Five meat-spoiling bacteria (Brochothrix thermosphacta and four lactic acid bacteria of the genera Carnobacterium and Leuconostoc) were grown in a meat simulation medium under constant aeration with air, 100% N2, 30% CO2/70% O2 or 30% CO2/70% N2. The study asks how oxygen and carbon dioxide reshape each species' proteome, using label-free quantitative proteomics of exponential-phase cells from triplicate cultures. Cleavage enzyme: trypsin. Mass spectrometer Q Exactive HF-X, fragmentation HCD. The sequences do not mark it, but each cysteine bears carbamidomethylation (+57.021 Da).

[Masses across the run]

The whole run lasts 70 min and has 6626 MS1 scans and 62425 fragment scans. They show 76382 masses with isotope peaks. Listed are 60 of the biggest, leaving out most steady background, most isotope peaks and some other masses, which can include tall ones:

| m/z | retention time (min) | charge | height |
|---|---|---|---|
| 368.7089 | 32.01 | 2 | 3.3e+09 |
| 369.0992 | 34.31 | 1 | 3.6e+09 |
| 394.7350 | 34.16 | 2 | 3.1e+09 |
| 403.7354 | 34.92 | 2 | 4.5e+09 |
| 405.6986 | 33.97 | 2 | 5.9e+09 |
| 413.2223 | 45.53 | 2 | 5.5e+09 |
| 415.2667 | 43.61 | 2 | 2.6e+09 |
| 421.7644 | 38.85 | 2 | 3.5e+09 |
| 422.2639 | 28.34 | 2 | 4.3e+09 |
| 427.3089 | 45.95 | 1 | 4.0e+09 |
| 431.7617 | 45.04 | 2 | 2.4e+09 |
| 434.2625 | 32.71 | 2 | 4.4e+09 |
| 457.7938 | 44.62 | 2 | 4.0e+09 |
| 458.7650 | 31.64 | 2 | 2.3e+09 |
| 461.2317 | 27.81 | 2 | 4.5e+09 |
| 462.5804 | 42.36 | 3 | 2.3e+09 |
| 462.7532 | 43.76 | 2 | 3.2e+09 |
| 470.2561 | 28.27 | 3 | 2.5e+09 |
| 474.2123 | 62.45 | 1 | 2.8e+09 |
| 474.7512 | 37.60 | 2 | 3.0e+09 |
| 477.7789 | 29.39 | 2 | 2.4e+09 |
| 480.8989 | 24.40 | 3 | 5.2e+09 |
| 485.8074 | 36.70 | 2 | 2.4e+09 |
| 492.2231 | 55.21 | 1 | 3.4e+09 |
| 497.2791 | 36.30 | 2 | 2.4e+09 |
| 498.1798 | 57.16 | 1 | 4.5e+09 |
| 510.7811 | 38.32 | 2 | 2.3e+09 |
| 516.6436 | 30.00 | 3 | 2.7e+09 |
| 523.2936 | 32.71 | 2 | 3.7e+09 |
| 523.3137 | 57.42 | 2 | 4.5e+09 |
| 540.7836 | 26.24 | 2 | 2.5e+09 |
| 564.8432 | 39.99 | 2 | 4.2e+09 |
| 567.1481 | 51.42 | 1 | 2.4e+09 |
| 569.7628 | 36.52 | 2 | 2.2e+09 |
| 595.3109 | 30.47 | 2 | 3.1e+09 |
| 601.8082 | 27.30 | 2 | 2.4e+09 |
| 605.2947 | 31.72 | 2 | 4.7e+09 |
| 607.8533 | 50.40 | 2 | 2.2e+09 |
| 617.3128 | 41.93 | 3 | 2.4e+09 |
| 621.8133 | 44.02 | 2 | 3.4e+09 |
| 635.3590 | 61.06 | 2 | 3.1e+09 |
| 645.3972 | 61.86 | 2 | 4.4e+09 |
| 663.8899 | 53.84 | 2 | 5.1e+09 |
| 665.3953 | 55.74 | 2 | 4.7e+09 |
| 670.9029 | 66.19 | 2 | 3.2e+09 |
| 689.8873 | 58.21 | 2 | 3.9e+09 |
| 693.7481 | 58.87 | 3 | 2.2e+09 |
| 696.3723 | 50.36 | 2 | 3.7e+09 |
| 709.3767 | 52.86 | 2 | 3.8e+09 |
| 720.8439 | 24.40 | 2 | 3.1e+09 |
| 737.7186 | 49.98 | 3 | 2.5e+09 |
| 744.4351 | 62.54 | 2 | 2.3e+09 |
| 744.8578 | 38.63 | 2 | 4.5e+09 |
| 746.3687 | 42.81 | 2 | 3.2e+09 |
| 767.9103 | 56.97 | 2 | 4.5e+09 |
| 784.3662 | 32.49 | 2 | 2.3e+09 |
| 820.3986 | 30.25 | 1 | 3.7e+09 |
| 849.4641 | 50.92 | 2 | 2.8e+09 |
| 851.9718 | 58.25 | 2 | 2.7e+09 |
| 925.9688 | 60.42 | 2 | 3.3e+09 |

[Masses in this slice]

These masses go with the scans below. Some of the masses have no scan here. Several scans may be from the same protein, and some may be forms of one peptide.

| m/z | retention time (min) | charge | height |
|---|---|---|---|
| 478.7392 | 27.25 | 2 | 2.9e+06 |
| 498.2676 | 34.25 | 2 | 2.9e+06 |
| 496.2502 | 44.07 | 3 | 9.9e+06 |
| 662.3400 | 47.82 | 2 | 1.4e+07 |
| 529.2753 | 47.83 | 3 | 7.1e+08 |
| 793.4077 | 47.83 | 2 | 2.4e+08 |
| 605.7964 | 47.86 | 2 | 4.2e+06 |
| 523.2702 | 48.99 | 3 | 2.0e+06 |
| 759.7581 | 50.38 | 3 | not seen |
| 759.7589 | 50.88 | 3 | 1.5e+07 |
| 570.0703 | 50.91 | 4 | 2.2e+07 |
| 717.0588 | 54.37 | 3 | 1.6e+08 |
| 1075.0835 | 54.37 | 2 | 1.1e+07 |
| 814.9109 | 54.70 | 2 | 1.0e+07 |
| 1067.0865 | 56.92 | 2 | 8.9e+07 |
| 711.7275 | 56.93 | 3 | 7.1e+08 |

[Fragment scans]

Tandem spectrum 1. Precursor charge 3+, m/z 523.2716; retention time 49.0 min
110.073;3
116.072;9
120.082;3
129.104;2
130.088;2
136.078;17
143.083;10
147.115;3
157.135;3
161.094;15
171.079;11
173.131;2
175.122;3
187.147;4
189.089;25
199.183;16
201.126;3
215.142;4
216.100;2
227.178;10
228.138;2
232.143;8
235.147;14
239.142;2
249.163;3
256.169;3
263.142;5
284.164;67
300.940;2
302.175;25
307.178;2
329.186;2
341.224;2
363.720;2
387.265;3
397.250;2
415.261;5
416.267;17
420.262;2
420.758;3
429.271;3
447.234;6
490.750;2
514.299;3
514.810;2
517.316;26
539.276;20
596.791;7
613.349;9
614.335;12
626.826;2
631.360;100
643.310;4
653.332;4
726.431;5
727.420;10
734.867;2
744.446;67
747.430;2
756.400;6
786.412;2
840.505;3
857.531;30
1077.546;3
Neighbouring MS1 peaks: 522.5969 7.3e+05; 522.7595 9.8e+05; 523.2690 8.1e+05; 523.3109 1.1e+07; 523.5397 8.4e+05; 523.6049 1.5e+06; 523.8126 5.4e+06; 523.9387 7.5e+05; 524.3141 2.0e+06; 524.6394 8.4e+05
Fragment assignments: y9++ = 539.28, imm Y = 136.08, a2 = 235.15, y10++ = 596.79, y7++ = 447.23, y6 = 756.40, b2 = 263.14, y5 = 643.31, y11++ = 653.33, y1 = 175.12, y9 = 1077.55, imm H = 110.07, y12++ = 734.87, y8++ = 490.75
Putative peptide: VYIDPSHLELED[Dehydrated]R
Confidence: 20%
Close rivals: VYIDPSHLELE[Dehydrated]DR (10%); VYIDPSHLE[Dehydrated]LEDR (10%); none of these (60%)
Source protein: Small ribosomal subunit protein uS5 (rpsE, A0AAW9JV27), if the peptide is right

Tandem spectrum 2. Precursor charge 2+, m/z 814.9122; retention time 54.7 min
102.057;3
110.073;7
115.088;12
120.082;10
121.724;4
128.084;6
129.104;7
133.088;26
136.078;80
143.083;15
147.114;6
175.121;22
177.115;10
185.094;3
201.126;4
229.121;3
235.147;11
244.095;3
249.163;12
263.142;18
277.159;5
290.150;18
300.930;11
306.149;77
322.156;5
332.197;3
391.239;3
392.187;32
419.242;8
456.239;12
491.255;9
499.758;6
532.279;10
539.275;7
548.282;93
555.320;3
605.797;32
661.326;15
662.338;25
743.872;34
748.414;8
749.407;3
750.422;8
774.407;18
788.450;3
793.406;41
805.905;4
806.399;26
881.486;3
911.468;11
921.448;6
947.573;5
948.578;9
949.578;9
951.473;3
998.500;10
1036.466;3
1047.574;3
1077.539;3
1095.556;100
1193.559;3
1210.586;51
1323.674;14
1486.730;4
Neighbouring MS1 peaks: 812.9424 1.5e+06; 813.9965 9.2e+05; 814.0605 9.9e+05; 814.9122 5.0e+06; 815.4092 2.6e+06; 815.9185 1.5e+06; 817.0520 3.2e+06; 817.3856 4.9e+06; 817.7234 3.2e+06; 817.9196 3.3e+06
Fragment assignments: y9 = 1095.56, y9++ = 548.28, imm Y = 136.08, b2 = 306.15, y10 = 1210.59, y12++ = 743.87, int. YID = 392.19, y10++ = 605.80, p-NH3++ = 806.40, y11++ = 662.34, y1 = 175.12, y2 = 290.15, y6 = 774.41, b1 = 143.08, y5 = 661.33, y11 = 1323.67, a1 = 115.09, y7++ = 456.24, int. YI-CO = 249.16, y7 = 911.47, y8 = 998.50, y4 = 532.28, y9-H2O++ = 539.28, imm H = 110.07, y8++ = 499.76, int. YI = 277.16, int. PSH = 322.16, p-H2O++ = 805.91, y12 = 1486.73, int. ID-CO = 201.13, a3 = 391.24, int. ID = 229.12, y10-NH3 = 1193.56, int. PS = 185.09, y9-H2O = 1077.54, imm E = 102.06
Putative peptide: [Carbamyl]-VYIDPSHLELEDR
Confidence: 85%
Close rivals: none of these (15%)
Source protein: Small ribosomal subunit protein uS5 (rpsE, A0AAW9JV27)

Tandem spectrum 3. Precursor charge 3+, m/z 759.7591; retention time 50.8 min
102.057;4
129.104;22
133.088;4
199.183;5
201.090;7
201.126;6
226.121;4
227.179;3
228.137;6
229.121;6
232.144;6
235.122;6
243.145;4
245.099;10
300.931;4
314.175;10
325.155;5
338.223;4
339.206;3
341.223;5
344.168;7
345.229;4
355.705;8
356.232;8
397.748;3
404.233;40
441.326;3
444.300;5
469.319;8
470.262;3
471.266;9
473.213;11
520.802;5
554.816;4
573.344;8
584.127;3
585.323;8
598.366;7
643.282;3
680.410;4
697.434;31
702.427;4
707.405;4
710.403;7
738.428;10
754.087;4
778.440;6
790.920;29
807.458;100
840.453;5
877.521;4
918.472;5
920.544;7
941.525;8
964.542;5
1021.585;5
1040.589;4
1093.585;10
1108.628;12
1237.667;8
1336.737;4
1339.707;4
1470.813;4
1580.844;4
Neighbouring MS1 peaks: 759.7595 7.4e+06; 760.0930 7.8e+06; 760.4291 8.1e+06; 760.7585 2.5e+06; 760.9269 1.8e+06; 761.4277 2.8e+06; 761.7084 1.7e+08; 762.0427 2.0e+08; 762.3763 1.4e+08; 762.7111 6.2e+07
Fragment assignments: y7 = 807.46, y7++ = 404.23, b6 = 697.43, y14++ = 790.92, y10 = 1108.63, int. EVPM[Oxidation] = 473.21, int. PM[Oxidation] = 245.10, p-CH4SO+++ = 738.43, b8++ = 471.27, b8 = 941.53, y11 = 1237.67, y5 = 573.34, b3 = 356.23, b10++ = 585.32, y6++ = 355.71, b4 = 469.32, b5 = 598.37, y8 = 920.54, y6 = 710.40, int. VPM[Oxidation] = 344.17, int. EV-CO = 201.13, y2 = 232.14, int. PH = 235.12, int. EV = 229.12, int. NL = 228.14, y9 = 1021.59, y4 = 444.30, y15++ = 840.45, int. NLI = 341.22, int. LI-CO = 199.18, b9++ = 520.80, b12-H2O = 1339.71, y14 = 1580.84, b2 = 243.15, b3-H2O = 338.22, p-NH3+++ = 754.09, b9 = 1040.59, b8-CH4SO = 877.52, y12 = 1336.74, y10++ = 554.82, b2-NH3 = 226.12, b6-NH3 = 680.41, imm E = 102.06, y3 = 345.23, b13 = 1470.81, b7++ = 397.75, b3-NH3 = 339.21, int. LI = 227.18, a4 = 441.33
Putative peptide: KNLIEVPM[Oxidation]VESTIPHEVIGR
Confidence: 99%
Source protein: Small ribosomal subunit protein uS5 (rpsE, A0AAW9JV27)
Probably mixed in: AELIESVATSTGLTK/2 at m/z 760.42, with b2 = 201.09, b3 = 314.18, y7 = 707.41, y8 = 778.44, y10 = 964.54, y11 = 1093.59

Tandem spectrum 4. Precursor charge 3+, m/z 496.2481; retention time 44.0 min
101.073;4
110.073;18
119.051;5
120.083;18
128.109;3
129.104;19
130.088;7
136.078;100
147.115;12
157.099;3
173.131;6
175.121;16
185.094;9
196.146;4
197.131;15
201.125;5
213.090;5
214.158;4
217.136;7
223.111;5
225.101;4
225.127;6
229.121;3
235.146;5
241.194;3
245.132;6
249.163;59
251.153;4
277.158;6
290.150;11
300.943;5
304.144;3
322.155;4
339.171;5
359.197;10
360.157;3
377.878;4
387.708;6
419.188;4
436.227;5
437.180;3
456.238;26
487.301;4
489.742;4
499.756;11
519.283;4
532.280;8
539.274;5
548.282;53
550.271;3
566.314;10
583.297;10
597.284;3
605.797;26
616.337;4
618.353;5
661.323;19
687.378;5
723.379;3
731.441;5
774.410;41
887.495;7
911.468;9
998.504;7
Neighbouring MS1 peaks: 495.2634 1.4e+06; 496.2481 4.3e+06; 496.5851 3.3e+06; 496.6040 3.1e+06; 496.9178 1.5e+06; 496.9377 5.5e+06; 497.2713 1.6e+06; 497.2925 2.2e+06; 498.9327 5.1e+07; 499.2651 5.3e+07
Relative to scan 2, this peptide measures about 142.09 Da lighter. The peaks in common include scan 2's y5, y6, y7, y7++, y8, y8++, y9++ and y10++.
Fragment assignments: imm Y = 136.08, a2 = 249.16, y9++ = 548.28, y6 = 774.41, y10++ = 605.80, y7++ = 456.24, y5 = 661.32, imm H = 110.07, y1 = 175.12, y8++ = 499.76, y2 = 290.15, y7 = 911.47, int. PS = 185.09, y4 = 532.28, y8 = 998.50, b2 = 277.16, y6++ = 387.71, y9-H2O++ = 539.27, int. DP = 213.09, int. ID-CO = 201.13, int. SH = 225.10, int. HL = 251.15, int. PSH = 322.16, int. ID = 229.12, int. PSH-H2O = 304.14, int. PS-CO = 157.10, y10-NH3++ = 597.28, int. DPSH = 437.18
Putative peptide: YIDPSHLELEDR
Confidence: 99%
Source protein: Small ribosomal subunit protein uS5 (rpsE, A0AAW9JV27)

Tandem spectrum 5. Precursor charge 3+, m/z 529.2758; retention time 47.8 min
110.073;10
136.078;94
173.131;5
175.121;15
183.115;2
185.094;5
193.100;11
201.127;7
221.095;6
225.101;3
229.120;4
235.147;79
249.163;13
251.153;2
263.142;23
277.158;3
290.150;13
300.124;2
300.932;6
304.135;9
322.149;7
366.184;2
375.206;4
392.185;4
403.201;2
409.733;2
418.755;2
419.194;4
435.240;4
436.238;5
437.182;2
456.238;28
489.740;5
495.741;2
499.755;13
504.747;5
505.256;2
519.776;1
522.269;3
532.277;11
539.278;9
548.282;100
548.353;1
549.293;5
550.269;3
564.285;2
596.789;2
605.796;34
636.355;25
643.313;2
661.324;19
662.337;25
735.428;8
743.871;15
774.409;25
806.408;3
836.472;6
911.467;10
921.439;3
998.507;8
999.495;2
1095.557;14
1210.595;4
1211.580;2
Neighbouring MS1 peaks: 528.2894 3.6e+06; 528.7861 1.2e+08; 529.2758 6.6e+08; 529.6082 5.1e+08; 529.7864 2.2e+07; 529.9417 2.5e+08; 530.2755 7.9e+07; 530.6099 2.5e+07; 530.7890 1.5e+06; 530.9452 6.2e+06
Compared with scan 2, this peptide measures about 43.00 Da lighter. Recurring here: scan 2's y8, y8++, y9, y9++, y10, y10++, y11++ and y12++. Shifted by that mass: scan 2's b2 to 263.14.
Fragment assignments: y9++ = 548.28, imm Y = 136.08, a2 = 235.15, y10++ = 605.80, y7++ = 456.24, y6 = 774.41, y11++ = 662.34, b2 = 263.14, y5 = 661.32, y12++ = 743.87, y1 = 175.12, y9 = 1095.56, y2 = 290.15, int. YI-CO = 249.16, y8++ = 499.76, y4 = 532.28, imm H = 110.07, y7 = 911.47, y9-H2O++ = 539.28, y8 = 998.51, int. ID-CO = 201.13, int. PS = 185.09, int. ID = 229.12, y10 = 1210.60, y3 = 419.19, int. YID = 392.19, int. PSHL = 435.24, int. YI = 277.16, int. SH = 225.10, y5-H2O = 643.31, y10-H2O++ = 596.79, int. HL = 251.15, int. DPSH = 437.18, int. PSHLE = 564.29, int. DPS = 300.12
Putative peptide: VYIDPSHLELEDR
Confidence: 99%
Source protein: Small ribosomal subunit protein uS5 (rpsE, A0AAW9JV27)
Probably mixed in: GYTVSIFNR/2 at m/z 528.79, with b2 = 221.10, y3 = 436.24, y5 = 636.36, y6 = 735.43, y7 = 836.47

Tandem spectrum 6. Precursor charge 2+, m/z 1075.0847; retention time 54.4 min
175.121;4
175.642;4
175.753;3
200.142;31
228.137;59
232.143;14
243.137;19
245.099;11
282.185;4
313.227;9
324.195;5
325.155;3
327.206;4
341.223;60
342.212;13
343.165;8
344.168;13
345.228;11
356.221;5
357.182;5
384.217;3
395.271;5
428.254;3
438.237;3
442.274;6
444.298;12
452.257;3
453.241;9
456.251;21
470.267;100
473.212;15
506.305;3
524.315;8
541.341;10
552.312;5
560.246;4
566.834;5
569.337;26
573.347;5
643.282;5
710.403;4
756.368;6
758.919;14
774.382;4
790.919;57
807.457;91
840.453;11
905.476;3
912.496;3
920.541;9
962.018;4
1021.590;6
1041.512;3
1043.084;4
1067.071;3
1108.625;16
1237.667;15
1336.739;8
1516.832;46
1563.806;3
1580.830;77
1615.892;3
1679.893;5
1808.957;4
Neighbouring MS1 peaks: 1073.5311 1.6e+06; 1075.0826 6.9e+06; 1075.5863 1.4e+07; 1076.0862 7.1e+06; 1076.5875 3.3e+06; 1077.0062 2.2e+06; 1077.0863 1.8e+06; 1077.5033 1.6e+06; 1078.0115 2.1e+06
Against scan 3, the neutral mass is about 128.10 Da lighter. Recurring here: that scan's y8, y9, y10, y11, y12, y14, y14++ and y15++. Moved by the same mass: that scan's b3 to 228.14 (b2 here), b4 to 341.22 (b3 here), b5 to 470.27 (b4 here), b6 to 569.34 (b5 here), b9 to 912.50 (b8 here).
Fragment assignments: b4 = 470.27, y7 = 807.46, y14 = 1580.83, b3 = 341.22, b2 = 228.14, y14++ = 790.92, y14-CH4SO = 1516.83, a2 = 200.14, b5 = 569.34, int. IE = 243.14, y10 = 1108.63, y11 = 1237.67, int. EVPM[Oxidation] = 473.21, y2 = 232.14, y14-CH4SO++ = 758.92, int. VPM[Oxidation] = 344.17, y4 = 444.30, y3 = 345.23, int. PM[Oxidation] = 245.10, y15++ = 840.45, a5 = 541.34, a3 = 313.23, y8 = 920.54, b4-NH3 = 453.24, y12 = 1336.74, y9 = 1021.59, a4 = 442.27, b3-NH3 = 324.20, y15 = 1679.89, b5-NH3 = 552.31, y5 = 573.35, int. LIE = 356.22, y6 = 710.40, y16 = 1808.96, int. PM[Oxidation]VES = 560.25, y1 = 175.12, p-CH4SO++ = 1043.08, b4-H2O = 452.26, b8 = 912.50, y14-NH3 = 1563.81, y15-CH4SO = 1615.89
Putative peptide: NLIEVPM[Oxidation]VESTIPHEVIGR
Confidence: 99%
Source protein: Small ribosomal subunit protein uS5 (rpsE, A0AAW9JV27)

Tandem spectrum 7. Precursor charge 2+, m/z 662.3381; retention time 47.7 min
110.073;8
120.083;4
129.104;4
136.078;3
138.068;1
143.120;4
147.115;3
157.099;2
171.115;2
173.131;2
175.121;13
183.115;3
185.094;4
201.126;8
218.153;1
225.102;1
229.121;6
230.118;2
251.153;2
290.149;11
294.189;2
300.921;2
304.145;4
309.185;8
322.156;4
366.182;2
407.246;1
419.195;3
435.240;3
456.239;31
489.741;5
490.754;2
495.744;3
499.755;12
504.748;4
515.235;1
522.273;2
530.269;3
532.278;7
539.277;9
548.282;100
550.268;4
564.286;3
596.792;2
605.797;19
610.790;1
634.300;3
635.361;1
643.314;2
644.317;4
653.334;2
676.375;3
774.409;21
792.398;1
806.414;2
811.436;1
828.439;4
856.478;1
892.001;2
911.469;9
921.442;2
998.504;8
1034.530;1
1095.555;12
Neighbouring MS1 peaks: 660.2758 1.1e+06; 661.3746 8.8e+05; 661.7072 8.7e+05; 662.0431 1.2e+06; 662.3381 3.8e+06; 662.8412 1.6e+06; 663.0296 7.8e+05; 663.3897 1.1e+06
Relative to scan 4, the neutral mass is about 163.06 Da lighter. Shared peaks include scan 4's y4, y6, y7, y7++, y8, y8++, y9++ and y10++.
Fragment assignments: y9++ = 548.28, y7++ = 456.24, y6 = 774.41, y10++ = 605.80, y1 = 175.12, y9 = 1095.56, y8++ = 499.76, y2 = 290.15, y7 = 911.47, y9-H2O++ = 539.28, imm H = 110.07, a2 = 201.13, y8 = 998.50, y4 = 532.28, b2 = 229.12, int. PSH = 322.16, int. PSH-H2O = 304.15, int. PS = 185.09, b5 = 550.27, int. PSHL = 435.24, y3 = 419.20, int. PSHLE = 564.29, a5 = 522.27, y8-H2O++ = 490.75, p-H2O++ = 653.33, int. HL = 251.15, y10-H2O++ = 596.79, y5-H2O = 643.31, int. PS-CO = 157.10, b7 = 792.40, b9 = 1034.53, int. SH = 225.10
Putative peptide: IDPSHLELEDR
Confidence: 99%
Source protein: Small ribosomal subunit protein uS5 (rpsE, A0AAW9JV27)

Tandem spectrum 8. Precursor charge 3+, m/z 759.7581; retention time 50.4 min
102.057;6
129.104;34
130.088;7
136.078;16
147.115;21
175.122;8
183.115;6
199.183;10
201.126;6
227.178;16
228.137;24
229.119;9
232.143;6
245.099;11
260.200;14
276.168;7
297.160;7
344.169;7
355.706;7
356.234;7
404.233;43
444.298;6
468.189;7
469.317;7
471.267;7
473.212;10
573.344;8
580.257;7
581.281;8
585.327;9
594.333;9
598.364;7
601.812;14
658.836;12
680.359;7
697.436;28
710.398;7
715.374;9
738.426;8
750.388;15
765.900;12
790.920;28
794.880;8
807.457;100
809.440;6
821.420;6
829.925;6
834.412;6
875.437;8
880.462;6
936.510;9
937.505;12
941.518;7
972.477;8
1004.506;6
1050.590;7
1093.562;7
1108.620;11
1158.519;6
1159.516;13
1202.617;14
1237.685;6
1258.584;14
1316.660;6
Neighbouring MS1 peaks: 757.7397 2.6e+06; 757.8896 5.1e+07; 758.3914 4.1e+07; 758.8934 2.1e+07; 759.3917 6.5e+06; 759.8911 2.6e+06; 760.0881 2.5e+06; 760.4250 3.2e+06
The same precursor as scan 3 and at about the same time. Shared peaks include scan 3's y5, y6, y6++, y7, y7++, y10, y11 and y14++.
Fragment assignments: y7 = 807.46, y7++ = 404.23, b6 = 697.44, y14++ = 790.92, y10 = 1108.62, int. EVPM[Oxidation] = 473.21, b10++ = 585.33, p-CH4SO+++ = 738.43, y1 = 175.12, y5 = 573.34, b8++ = 471.27, y6 = 710.40, int. VPM[Oxidation] = 344.17, b5 = 598.36, b3 = 356.23, b4 = 469.32, y6++ = 355.71, b8 = 941.52, y2 = 232.14, imm E = 102.06, y11 = 1237.69, y4 = 444.30
Putative peptide: KNLIEVPM[Oxidation]VESTIPHEVIGR
Confidence: 99%
Source protein: Small ribosomal subunit protein uS5 (rpsE, A0AAW9JV27)

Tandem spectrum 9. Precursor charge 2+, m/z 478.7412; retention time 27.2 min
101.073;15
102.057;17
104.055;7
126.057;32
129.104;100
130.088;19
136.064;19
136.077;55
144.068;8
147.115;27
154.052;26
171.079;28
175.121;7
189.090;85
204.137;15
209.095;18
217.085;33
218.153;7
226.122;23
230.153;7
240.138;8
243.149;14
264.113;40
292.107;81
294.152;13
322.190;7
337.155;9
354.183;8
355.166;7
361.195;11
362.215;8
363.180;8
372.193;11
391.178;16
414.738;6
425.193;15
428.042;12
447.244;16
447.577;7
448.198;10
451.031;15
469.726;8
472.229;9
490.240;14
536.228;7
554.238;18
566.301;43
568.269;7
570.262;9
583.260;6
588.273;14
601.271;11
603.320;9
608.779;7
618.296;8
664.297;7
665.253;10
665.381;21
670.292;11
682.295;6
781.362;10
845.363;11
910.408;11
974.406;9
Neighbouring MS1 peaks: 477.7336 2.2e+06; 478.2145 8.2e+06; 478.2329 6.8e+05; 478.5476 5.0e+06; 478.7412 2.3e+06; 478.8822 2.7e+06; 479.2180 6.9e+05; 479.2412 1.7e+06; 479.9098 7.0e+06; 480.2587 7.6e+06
Fragment assignments: y1-H2O = 129.10, b3 = 292.11, y6 = 566.30, a3 = 264.11, y1 = 147.12, y1-NH3 = 130.09, b4 = 391.18, y2 = 204.14, int. VGFG = 361.20, b5 = 448.20, a4 = 363.18
Putative peptide: N[Ammonia-loss]GHVGFGTGK
Confidence: 70%
Close rivals: none of these (30%)
Source protein: Small ribosomal subunit protein uS5 (rpsE, A0AAW9JV27), if the peptide is right

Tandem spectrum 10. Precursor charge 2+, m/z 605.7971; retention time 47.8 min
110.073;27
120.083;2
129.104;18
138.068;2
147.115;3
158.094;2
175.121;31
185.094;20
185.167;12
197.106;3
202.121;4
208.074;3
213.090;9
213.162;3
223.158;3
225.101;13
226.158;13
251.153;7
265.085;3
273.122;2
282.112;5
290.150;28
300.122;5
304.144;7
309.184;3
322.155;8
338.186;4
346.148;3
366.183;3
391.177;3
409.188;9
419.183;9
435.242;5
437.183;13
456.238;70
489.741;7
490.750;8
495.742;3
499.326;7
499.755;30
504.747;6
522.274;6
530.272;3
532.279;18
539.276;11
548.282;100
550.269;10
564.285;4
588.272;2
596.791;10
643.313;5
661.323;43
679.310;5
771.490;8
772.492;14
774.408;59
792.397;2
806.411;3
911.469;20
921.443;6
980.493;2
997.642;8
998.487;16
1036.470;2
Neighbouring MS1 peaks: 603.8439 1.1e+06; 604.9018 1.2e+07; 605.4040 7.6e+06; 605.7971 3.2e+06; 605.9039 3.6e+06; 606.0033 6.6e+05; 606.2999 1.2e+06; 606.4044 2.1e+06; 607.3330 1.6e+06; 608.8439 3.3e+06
Relative to scan 7, this peptide measures about 113.08 Da lighter. Recurring here: that scan's y1, y2, y4, y6, y7, y7++, y8++ and y9++. Moved by the same mass: scan 7's b5 to 437.18 (b4 here), b7 to 679.31 (b6 here), b9 to 921.44 (b8 here).
Fragment assignments: y9++ = 548.28, y7++ = 456.24, y6 = 774.41, y5 = 661.32, y1 = 175.12, y8++ = 499.76, y2 = 290.15, imm H = 110.07, y7 = 911.47, a2 = 185.09, y4 = 532.28, b4 = 437.18, int. SH = 225.10, y9-H2O++ = 539.28, p-H2O++ = 596.79, b5 = 550.27, a4 = 409.19, b2 = 213.09, y8-H2O++ = 490.75, int. PSH = 322.16, int. PSH-H2O = 304.14, int. HL = 251.15, b8 = 921.44, a5 = 522.27, b3-H2O = 282.11, b3 = 300.12, int. PSHL = 435.24, b6 = 679.31, y5-H2O = 643.31, int. PSHLE = 564.29, int. SHL = 338.19, int. HL-CO = 223.16, int. SH-CO = 197.11, b7 = 792.40, b9 = 1036.47, y2-NH3 = 273.12, y1-NH3 = 158.09, y8-H2O = 980.49
Putative peptide: DPSHLELEDR
Confidence: 99%
Source protein: Small ribosomal subunit protein uS5 (rpsE, A0AAW9JV27)

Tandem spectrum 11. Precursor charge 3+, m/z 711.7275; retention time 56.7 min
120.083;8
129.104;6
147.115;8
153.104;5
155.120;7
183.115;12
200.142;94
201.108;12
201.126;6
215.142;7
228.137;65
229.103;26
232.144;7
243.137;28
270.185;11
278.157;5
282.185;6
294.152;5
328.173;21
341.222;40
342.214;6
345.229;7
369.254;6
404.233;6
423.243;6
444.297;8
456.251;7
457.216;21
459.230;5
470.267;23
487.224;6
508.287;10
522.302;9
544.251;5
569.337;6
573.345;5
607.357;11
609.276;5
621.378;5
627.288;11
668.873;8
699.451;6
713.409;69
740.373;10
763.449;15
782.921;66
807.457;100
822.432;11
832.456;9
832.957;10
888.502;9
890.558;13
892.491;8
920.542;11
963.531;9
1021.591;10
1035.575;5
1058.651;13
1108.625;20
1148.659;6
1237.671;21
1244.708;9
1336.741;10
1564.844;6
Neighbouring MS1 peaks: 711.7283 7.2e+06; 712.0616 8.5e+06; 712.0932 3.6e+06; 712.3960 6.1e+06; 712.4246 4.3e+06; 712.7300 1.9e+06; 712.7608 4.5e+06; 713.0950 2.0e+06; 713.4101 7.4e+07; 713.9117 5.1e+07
Compared with scan 6, this peptide measures about 15.99 Da lighter. Shared peaks include scan 6's y4, y5, y7, y8, y9, y10, y11 and y12. Moved by the same mass, divided by the ion's charge: scan 6's y14 to 1564.84, y14++ to 782.92, y15++ to 832.46.
Fragment assignments: y7 = 807.46, a2 = 200.14, y14++ = 782.92, b2 = 228.14, b3 = 341.22, int. IE = 243.14, int. PM = 229.10, b4 = 470.27, int. EVPM = 457.22, y11 = 1237.67, int. VPM = 328.17, y10 = 1108.63, int. PM-CO = 201.11, y8 = 920.54, y15++ 13C = 832.96, y9 = 1021.59, y12 = 1336.74, y15++ = 832.46, y4 = 444.30, y12++ = 668.87, y3 = 345.23, y2 = 232.14, int. TI = 215.14, y14 = 1564.84, b5 = 569.34, y7++ = 404.23, int. PMVES = 544.25, y5 = 573.35
Putative peptide: NLIEVPMVESTIPHEVIGR
Confidence: 99%
Source protein: Small ribosomal subunit protein uS5 (rpsE, A0AAW9JV27)
Probably mixed in: LGVVVVSHVPAIAEGVVTLM[Oxidation]K/3 at m/z 712.09, with y1 = 147.12, b3 = 270.19, y2 = 294.15, b4 = 369.25, y4 = 508.29, y5 = 607.36, y7 = 763.45, b9 = 890.56, y8 = 892.49, y9 = 963.53, b11 = 1058.65, y12 = 1244.71

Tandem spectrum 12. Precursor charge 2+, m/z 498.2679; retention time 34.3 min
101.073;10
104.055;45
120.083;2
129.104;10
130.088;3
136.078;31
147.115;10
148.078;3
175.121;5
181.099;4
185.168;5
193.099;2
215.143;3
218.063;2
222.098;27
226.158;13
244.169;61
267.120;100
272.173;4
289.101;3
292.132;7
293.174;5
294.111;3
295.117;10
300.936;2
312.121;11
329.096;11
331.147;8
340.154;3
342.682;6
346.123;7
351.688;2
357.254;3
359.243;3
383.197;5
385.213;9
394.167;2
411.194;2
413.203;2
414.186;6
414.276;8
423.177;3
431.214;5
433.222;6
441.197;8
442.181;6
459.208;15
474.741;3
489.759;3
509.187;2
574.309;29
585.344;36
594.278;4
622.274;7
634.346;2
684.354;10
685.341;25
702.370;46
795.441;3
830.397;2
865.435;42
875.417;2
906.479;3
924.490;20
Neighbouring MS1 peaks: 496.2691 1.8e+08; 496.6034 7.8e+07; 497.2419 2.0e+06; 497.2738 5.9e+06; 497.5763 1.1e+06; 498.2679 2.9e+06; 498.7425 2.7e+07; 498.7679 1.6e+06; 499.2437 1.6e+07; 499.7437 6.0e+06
Fragment assignments: y5 = 585.34, y8 = 924.49, b3 = 312.12, a4 = 383.20, y1 = 175.12, y5++ = 293.17, b3-H2O = 294.11, y3 = 359.24, y7-H2O = 795.44, p-NH3++ = 489.76, y8-H2O = 906.48, b4 = 411.19, b4-NH3 = 394.17
Putative peptide: AQ[Ammonia-loss]EVPEAIR
Confidence: 40%
Close rivals: none of these (60%)
Source protein: Small ribosomal subunit protein uS5 (rpsE, A0AAW9JV27), if the peptide is right

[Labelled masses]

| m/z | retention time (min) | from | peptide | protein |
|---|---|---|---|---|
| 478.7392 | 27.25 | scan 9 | N[Ammonia-loss]GHVGFGTGK (uncertain) | rpsE, if the peptide is right |
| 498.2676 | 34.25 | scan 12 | AQ[Ammonia-loss]EVPEAIR (only a guess) | rpsE, if the peptide is right |
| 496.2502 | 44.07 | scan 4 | YIDPSHLELEDR | rpsE |
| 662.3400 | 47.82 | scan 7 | IDPSHLELEDR | rpsE |
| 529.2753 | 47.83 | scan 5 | VYIDPSHLELEDR | rpsE |
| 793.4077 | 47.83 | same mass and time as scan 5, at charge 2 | VYIDPSHLELEDR | rpsE |
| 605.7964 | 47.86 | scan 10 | DPSHLELEDR | rpsE |
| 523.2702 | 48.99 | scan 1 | VYIDPSHLELED[Dehydrated]R (only a guess) | rpsE, if the peptide is right |
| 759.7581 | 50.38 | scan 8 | KNLIEVPM[Oxidation]VESTIPHEVIGR | rpsE |
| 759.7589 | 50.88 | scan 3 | KNLIEVPM[Oxidation]VESTIPHEVIGR | rpsE |
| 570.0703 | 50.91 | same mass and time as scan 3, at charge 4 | KNLIEVPM[Oxidation]VESTIPHEVIGR | rpsE |
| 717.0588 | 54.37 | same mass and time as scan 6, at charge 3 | NLIEVPM[Oxidation]VESTIPHEVIGR | rpsE |
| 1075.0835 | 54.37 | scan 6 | NLIEVPM[Oxidation]VESTIPHEVIGR | rpsE |
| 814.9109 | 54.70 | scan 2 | [Carbamyl]-VYIDPSHLELEDR | rpsE |
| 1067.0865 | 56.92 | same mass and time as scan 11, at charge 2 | NLIEVPMVESTIPHEVIGR | rpsE |
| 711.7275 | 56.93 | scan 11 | NLIEVPMVESTIPHEVIGR | rpsE |

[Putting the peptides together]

- Scans 2, 3, 4, 5, 6, 7, 8, 10 and 11: 6 peptides of Small ribosomal subunit protein uS5 (rpsE, A0AAW9JV27). These scans cover residues 2-14 and 69-88 of its 166 residues. Scans 1, 9 and 12 may belong here too.